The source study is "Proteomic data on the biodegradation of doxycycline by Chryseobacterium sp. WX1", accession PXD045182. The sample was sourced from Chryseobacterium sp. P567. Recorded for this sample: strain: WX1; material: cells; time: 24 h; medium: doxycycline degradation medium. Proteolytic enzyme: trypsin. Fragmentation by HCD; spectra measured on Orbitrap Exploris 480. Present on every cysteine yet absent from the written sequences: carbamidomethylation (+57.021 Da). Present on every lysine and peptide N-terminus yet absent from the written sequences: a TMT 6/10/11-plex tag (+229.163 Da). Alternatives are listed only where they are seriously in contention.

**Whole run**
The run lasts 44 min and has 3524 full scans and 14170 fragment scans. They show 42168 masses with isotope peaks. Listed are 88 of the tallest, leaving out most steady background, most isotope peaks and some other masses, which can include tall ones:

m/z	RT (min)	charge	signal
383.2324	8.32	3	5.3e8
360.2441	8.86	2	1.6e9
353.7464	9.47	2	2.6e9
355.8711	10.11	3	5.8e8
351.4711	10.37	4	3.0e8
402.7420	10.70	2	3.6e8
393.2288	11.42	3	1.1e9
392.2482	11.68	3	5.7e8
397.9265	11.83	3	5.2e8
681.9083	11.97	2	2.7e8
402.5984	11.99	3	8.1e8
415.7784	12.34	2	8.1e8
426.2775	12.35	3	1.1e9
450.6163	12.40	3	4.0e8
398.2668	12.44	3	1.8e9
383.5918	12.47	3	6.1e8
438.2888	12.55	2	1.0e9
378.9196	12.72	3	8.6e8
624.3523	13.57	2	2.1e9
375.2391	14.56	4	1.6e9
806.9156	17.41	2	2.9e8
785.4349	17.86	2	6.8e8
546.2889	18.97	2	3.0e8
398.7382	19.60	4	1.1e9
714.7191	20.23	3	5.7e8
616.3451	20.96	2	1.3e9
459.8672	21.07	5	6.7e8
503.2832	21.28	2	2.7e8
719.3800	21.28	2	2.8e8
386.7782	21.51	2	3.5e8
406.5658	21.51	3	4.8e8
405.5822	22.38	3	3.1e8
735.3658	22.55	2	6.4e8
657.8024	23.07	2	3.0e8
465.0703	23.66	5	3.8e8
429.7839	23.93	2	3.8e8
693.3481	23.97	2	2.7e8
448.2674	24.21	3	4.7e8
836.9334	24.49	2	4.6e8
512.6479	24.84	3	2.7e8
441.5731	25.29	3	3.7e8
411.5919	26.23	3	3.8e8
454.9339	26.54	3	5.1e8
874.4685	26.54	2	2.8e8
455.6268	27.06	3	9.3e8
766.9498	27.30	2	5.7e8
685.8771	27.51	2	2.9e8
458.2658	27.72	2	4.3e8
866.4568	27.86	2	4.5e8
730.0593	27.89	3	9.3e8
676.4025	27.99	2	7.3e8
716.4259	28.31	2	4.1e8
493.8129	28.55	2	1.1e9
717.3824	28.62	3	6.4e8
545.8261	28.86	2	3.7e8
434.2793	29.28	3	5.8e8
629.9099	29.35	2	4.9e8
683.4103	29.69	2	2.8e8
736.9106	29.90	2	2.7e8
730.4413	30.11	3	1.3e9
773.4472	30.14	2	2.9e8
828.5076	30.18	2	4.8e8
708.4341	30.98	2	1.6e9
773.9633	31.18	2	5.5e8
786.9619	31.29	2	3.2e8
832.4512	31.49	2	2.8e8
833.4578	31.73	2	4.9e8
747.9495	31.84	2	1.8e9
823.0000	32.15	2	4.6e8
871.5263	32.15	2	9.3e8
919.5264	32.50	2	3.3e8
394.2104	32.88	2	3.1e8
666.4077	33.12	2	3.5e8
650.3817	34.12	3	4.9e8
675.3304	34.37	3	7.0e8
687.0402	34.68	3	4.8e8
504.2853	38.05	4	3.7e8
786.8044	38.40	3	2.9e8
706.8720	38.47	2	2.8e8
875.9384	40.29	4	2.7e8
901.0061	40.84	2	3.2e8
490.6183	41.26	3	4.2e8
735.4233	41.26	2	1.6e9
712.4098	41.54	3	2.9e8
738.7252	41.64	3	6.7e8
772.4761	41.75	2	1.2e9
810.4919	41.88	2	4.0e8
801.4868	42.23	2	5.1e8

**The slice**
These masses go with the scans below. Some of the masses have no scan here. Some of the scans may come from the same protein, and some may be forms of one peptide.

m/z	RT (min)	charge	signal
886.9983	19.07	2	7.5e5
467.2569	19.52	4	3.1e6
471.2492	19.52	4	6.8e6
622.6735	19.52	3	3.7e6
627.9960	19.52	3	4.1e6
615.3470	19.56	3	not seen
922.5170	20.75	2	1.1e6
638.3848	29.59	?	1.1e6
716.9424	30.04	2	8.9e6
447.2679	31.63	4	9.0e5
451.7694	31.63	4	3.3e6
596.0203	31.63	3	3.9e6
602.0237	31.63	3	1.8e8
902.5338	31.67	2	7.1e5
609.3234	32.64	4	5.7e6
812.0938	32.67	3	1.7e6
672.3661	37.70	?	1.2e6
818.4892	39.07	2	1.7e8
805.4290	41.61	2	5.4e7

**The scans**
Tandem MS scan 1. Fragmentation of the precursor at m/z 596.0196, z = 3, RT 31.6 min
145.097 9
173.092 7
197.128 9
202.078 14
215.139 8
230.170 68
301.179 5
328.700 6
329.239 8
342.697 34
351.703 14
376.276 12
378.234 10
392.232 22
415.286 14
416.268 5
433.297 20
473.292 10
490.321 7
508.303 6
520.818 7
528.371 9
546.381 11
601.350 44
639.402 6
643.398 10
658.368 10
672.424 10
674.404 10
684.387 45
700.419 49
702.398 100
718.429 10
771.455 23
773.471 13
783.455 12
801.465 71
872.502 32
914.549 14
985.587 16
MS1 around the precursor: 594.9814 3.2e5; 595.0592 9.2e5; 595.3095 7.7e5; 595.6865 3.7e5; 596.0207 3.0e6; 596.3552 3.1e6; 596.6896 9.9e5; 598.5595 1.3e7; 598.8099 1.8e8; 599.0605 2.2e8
Peak assignments:
y1	376.276
y2	433.297
y3	546.381
y4	643.398
y5	700.419
y6	771.455
y7	872.502
y8	985.587
b1	329.239
b2	416.268
b3	473.292
b4	601.350
b5	702.398
b6	801.465
b7	914.549
y2-18	415.286
y3-18	528.371
b5-18	684.387
b6-18	783.455
a5	674.404
a6	773.471
internal TA-28	145.097
internal TA	173.092
internal IT-18	197.128
internal IT	215.139
tag ion	230.170
Interpretation: VSGQTVITAGD(-h2o)LGK, strong, 90%
Protein: DNA-directed RNA polymerase subunit alpha (rpoA, A0A411DNM4, Chryseobacterium indologenes)

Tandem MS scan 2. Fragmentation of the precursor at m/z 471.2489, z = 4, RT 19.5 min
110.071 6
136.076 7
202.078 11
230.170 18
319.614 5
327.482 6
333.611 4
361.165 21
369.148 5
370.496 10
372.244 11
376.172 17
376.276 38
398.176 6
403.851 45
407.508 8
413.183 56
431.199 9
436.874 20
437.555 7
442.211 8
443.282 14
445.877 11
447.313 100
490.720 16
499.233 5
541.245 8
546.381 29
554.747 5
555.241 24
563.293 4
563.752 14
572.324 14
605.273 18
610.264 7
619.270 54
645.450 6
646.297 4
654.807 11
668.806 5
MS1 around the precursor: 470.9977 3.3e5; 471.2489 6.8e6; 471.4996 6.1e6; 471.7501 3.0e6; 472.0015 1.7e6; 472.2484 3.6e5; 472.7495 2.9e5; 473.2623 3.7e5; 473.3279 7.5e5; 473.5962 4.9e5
Peak assignments:
y1	376.276
y2	447.313
y3	546.381
y4	645.450
y8^2	563.293
b2	372.244
b3	443.282
b4	572.324
tag ion	230.170
Interpretation: AAAEGQANEQVVAK plus a calcium ion in place of two protons (+37.947 Da), site not determined, strong, 90%
Protein: DNA-directed RNA polymerase subunit alpha (rpoA, A0A411DNM4, Chryseobacterium indologenes)

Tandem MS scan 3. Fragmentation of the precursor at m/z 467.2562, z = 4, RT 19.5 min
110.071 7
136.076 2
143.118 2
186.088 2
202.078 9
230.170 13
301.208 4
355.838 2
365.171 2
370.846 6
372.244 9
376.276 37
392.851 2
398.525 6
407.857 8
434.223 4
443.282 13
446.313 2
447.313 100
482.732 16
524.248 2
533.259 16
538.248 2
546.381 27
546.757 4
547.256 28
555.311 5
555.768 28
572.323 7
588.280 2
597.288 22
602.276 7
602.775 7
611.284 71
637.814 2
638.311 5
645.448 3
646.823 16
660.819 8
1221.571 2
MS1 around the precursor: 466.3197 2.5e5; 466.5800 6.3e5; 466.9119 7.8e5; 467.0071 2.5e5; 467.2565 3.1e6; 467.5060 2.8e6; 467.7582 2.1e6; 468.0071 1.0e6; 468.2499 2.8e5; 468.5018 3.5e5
Compared with scan 2, the neutral mass is about 15.97 Da lighter. The peaks in common include scan 2's b2, b3, b4, y1, y2, y3 and y4. Moved by the same mass, divided by the ion's charge: scan 2's y8^2 to 555.311.
Peak assignments:
y1	376.276
y2	447.313
y3	546.381
y4	645.448
y8^2	555.311
b1	301.208
b2	372.244
b3	443.282
b4	572.323
b10	1221.571
internal GQ	186.088
tag ion	230.170
Interpretation: AAAEGQANEQVVAK with a sodium ion in place of a proton (+21.982 Da) (unlocalised), strong, 90%
Protein: DNA-directed RNA polymerase subunit alpha (rpoA, A0A411DNM4, Chryseobacterium indologenes)

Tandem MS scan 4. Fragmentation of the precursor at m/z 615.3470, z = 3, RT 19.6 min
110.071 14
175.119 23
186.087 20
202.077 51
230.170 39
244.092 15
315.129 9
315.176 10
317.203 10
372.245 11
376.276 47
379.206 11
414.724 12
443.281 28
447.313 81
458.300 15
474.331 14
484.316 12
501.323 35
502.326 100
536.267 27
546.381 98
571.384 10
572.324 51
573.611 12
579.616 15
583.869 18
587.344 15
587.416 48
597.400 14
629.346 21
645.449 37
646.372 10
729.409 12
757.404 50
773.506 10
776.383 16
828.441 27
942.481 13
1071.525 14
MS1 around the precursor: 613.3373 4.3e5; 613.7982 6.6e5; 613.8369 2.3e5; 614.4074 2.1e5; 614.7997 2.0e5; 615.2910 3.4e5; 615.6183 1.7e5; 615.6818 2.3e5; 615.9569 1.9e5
Compared with scan 3, the neutral mass is about 21.98 Da lighter. Recurring here: scan 3's b2, b3, b4, y1, y2, y3 and y4.
Peak assignments:
y1	376.276
y2	447.313
y3	546.381
y4	645.449
y5	773.506
b2	372.245
b3	443.281
b4	572.324
b5	629.346
b6	757.404
b7	828.441
b8	942.481
b9	1071.525
a6	729.409
internal GQ	186.087
internal NE	244.092
internal EGQ	315.129
tag ion	230.170
Interpretation: AAAEGQANEQVVAK, very strong, 99%
Protein: DNA-directed RNA polymerase subunit alpha (rpoA, A0A411DNM4, Chryseobacterium indologenes)

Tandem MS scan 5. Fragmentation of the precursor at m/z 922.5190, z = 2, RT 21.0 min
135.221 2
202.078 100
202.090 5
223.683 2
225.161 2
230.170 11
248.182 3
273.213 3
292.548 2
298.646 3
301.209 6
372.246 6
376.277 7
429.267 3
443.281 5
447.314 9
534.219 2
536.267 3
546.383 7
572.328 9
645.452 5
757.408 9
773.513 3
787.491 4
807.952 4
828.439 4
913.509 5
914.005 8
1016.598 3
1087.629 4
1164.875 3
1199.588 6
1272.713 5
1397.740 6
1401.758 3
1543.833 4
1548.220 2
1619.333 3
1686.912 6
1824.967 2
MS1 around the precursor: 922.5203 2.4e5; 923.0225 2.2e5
The same neutral mass as scan 4, at another charge. The peaks in common include scan 4's b4, b6, b7, y1, y2, y3, y4 and y5.
Peak assignments:
y1	376.277
y2	447.314
y3	546.383
y4	645.452
y5	773.513
y7	1016.598
y8	1087.629
y10	1272.713
y11	1401.758
y13	1543.833
b1	301.209
b2	372.246
b3	443.281
b4	572.328
b6	757.408
b7	828.439
b10	1199.588
b12	1397.740
a1	273.213
precursor-18^2	913.509
precursor-17^2	914.005
tag ion	230.170
Interpretation: AAAEGQANEQVVAK, very strong, 99%
Protein: DNA-directed RNA polymerase subunit alpha (rpoA, A0A411DNM4, Chryseobacterium indologenes)

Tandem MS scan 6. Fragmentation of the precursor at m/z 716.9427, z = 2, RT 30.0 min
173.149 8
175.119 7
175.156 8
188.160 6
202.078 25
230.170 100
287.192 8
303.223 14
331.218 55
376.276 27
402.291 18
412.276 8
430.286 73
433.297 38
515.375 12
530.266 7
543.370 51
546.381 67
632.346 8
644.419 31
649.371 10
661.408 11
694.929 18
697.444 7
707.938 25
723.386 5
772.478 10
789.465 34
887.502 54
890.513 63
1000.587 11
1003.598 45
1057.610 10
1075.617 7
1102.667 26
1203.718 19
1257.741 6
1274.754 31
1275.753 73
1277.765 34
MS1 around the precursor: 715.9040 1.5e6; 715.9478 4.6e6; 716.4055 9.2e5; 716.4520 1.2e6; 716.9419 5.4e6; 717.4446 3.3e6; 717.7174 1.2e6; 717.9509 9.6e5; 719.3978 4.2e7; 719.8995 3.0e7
Against scan 1, the neutral mass is about 353.17 Da lighter. Recurring here: that scan's y1, y2 and y3.
Peak assignments:
y1	376.276
y2	433.297
y3	546.381
y4	661.408
y6	789.465
y7	890.513
y8	1003.598
y9	1102.667
b1	331.218
b2	430.286
b3	543.370
b4	644.419
b6	772.478
b7	887.502
b8	1000.587
b9	1057.610
b2-18	412.276
b5-18	697.444
a1	303.223
a2	402.291
a3	515.375
precursor-18^2	707.938
tag ion	230.170
Interpretation: TVITAGDLGK, very strong, 99%
Protein: DNA-directed RNA polymerase subunit alpha (rpoA, A0A411DNM4, Chryseobacterium indologenes)

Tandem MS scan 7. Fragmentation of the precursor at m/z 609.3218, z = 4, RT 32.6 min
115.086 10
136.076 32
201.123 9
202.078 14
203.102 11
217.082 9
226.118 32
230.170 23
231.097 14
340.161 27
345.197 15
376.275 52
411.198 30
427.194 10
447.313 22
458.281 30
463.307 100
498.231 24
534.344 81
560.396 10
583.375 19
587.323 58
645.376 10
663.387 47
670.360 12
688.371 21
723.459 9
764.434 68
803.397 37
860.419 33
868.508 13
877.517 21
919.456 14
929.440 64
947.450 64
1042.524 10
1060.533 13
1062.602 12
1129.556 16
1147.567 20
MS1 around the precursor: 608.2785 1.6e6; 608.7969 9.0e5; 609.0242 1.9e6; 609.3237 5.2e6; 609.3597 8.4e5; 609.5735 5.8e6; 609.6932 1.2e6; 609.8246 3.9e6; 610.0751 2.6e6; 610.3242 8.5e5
Peak assignments:
y1	376.275
y2	463.307
y3	534.344
y4	663.387
y5	764.434
y6	877.517
y8	1062.602
b1	345.197
b2	458.281
b3	587.323
b4	688.371
b5	803.397
b6	860.419
b7	947.450
b8	1060.533
b9	1147.567
y4-18	645.376
b4-18	670.360
b7-18	929.440
b8-18	1042.524
b9-18	1129.556
a7	919.456
internal SI	201.123
internal ET-28	203.102
internal TD	217.082
internal PQ	226.118
internal ET	231.097
internal PQN	340.161
internal PQNA	411.198
internal SPQN	427.194
tag ion	230.170
Interpretation: DIETDGSISPQNALTEASK, very strong, 99%
Protein: DNA-directed RNA polymerase subunit alpha (rpoA, A0A411DNM4, Chryseobacterium indologenes)

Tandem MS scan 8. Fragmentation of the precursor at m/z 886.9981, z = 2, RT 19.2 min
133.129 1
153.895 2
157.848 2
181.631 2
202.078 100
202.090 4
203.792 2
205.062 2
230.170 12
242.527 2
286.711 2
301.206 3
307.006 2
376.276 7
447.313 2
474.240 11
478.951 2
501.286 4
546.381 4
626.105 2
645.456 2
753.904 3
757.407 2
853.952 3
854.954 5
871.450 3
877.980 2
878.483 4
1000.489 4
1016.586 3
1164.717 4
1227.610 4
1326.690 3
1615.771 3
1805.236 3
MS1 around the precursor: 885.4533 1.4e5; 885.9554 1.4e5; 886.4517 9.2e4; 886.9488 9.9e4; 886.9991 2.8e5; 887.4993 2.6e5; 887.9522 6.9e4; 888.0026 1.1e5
Against scan 4, this peptide measures about 71.04 Da lighter. The peaks in common include that scan's y1, y2, y3 and y4. Moved by the same mass: that scan's b2 to 301.206 (b1 here), b4 to 501.286 (b3 here), b7 to 757.407 (b6 here), b8 to 871.450 (b7 here), b9 to 1000.489 (b8 here).
Peak assignments:
y1	376.276
y2	447.313
y3	546.381
y4	645.456
y7	1016.586
b1	301.206
b3	501.286
b6	757.407
b7	871.450
b8	1000.489
b10	1227.610
b11	1326.690
precursor-18^2	877.980
precursor-17^2	878.483
tag ion	230.170
Interpretation: AAEGQANEQVVAK, very strong, 99%
Protein: DNA-directed RNA polymerase subunit alpha (rpoA, A0A411DNM4, Chryseobacterium indologenes)

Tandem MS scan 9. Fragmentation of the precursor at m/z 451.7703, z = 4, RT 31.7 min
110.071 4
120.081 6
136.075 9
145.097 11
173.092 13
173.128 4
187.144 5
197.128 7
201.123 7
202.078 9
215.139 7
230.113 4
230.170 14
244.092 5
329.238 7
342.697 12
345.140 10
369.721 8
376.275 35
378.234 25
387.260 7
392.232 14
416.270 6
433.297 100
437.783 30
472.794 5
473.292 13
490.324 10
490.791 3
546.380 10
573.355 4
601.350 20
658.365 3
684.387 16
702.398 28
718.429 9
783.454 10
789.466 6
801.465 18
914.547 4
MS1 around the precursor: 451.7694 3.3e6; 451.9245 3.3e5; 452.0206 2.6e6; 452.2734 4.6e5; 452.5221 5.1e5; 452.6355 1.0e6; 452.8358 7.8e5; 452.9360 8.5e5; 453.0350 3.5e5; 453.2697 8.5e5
Against scan 1, the neutral mass is about 18.02 Da heavier. The peaks in common include that scan's b3, b4, b5, b6, b7, y1, y2 and y3. Shifted by that mass: scan 1's y5 to 718.429, y6 to 789.466.
Peak assignments:
y1	376.275
y2	433.297
y3	546.380
y5	718.429
y6	789.466
b1	329.238
b2	416.270
b3	473.292
b4	601.350
b5	702.398
b6	801.465
b7	914.547
b5-18	684.387
b6-18	783.454
a4	573.355
internal TA-28	145.097
internal TA	173.092
internal TV-28	173.128
internal IT-28	187.144
internal IT-18	197.128
internal TV	201.123
internal IT	215.139
internal QT	230.113
internal AGD	244.092
internal TAGD	345.140
tag ion	230.170
Interpretation: VSGQTVITAGDLGK, very strong, 99%
Protein: DNA-directed RNA polymerase subunit alpha (rpoA, A0A411DNM4, Chryseobacterium indologenes)

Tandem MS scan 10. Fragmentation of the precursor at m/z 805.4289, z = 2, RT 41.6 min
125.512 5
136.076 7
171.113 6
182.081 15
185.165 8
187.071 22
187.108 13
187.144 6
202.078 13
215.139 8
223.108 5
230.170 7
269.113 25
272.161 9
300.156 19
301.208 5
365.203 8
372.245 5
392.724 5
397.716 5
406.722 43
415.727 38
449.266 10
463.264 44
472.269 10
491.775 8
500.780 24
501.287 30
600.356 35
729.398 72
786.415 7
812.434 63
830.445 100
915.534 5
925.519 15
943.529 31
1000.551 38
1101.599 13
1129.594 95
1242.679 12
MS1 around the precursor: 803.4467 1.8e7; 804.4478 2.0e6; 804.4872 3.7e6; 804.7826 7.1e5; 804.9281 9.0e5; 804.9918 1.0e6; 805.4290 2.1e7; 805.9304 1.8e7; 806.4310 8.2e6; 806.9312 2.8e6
Peak assignments:
y1	182.081
y2	269.113
b1	301.208
b2	372.245
b3	501.287
b4	600.356
b5	729.398
b6	830.445
b7	943.529
b8	1000.551
b9	1129.594
b10	1242.679
b6-18	812.434
b7-18	925.519
a7	915.534
a9	1101.599
internal LG	171.113
internal GE	187.071
internal VS	187.108
internal TL-28	187.144
internal TL	215.139
internal TLG	272.161
internal AEV	300.156
Y immonium	136.076
tag ion	230.170
Interpretation: AAEVETLGELVSY, very strong, 99%
Protein: DNA-directed RNA polymerase subunit alpha (rpoA, A0A411DNM4, Chryseobacterium indologenes)

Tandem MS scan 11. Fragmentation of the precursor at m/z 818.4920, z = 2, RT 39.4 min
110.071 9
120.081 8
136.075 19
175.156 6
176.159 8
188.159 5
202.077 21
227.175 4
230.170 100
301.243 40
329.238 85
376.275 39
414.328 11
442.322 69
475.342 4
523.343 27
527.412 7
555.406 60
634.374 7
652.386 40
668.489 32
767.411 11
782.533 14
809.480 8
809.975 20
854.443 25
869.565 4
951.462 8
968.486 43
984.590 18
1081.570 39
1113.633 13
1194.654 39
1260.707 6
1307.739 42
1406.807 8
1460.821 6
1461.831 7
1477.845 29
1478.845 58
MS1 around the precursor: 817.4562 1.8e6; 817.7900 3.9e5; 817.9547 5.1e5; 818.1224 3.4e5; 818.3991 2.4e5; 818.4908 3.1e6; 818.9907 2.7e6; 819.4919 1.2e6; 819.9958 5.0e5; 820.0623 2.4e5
Peak assignments:
y1	376.275
y2	523.343
y3	652.386
y4	767.411
y5	854.443
y6	968.486
y7	1081.570
y8	1194.654
y9	1307.739
b1	329.238
b2	442.322
b3	555.406
b4	668.489
b5	782.533
b6	869.565
b7	984.590
b8	1113.633
b9	1260.707
y3-18	634.374
y6-17	951.462
a1	301.243
a2	414.328
a3	527.412
precursor-18^2	809.480
precursor-17^2	809.975
internal IL	227.175
F immonium	120.081
tag ion	230.170
Interpretation: VILLNSDEFK, very strong, 99%
Protein: DNA-directed RNA polymerase subunit alpha (rpoA, A0A411DNM4, Chryseobacterium indologenes)

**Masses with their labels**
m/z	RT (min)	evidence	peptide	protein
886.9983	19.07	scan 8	AAEGQANEQVVAK	rpoA
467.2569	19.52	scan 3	AAAEGQANEQVVAK with a sodium ion in place of a proton (+21.982 Da); the site is not settled	rpoA
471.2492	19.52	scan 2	AAAEGQANEQVVAK + a calcium ion in place of two protons (+37.947 Da) (site open)	rpoA
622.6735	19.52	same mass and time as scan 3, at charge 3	AAAEGQANEQVVAK and a sodium ion in place of a proton (+21.982 Da), position not fixed by the fragments	rpoA
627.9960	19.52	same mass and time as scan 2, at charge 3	AAAEGQANEQVVAK with a calcium ion in place of two protons (+37.947 Da); the site is not settled	rpoA
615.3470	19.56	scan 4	AAAEGQANEQVVAK	rpoA
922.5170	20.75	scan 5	AAAEGQANEQVVAK	rpoA
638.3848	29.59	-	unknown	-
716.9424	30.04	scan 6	TVITAGDLGK	rpoA
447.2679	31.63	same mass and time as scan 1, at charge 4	VSGQTVITAGD(-h2o)LGK	rpoA
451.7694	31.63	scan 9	VSGQTVITAGDLGK	rpoA
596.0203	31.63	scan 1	VSGQTVITAGD(-h2o)LGK	rpoA
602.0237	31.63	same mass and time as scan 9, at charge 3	VSGQTVITAGDLGK	rpoA
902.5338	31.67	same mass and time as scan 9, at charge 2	VSGQTVITAGDLGK	rpoA
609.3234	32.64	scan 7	DIETDGSISPQNALTEASK	rpoA
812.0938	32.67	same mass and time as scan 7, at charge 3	DIETDGSISPQNALTEASK	rpoA
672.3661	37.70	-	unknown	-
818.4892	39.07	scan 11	VILLNSDEFK	rpoA
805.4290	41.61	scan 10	AAEVETLGELVSY	rpoA

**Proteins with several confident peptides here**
- Scans 1, 2, 3, 4, 5, 6, 7, 8, 9, 10 and 11: 7 peptides of DNA-directed RNA polymerase subunit alpha (rpoA, A0A411DNM4, Chryseobacterium indologenes). These scans cover residues 12-21, 90-117, 201-219 and 276-288 of its 331 residues.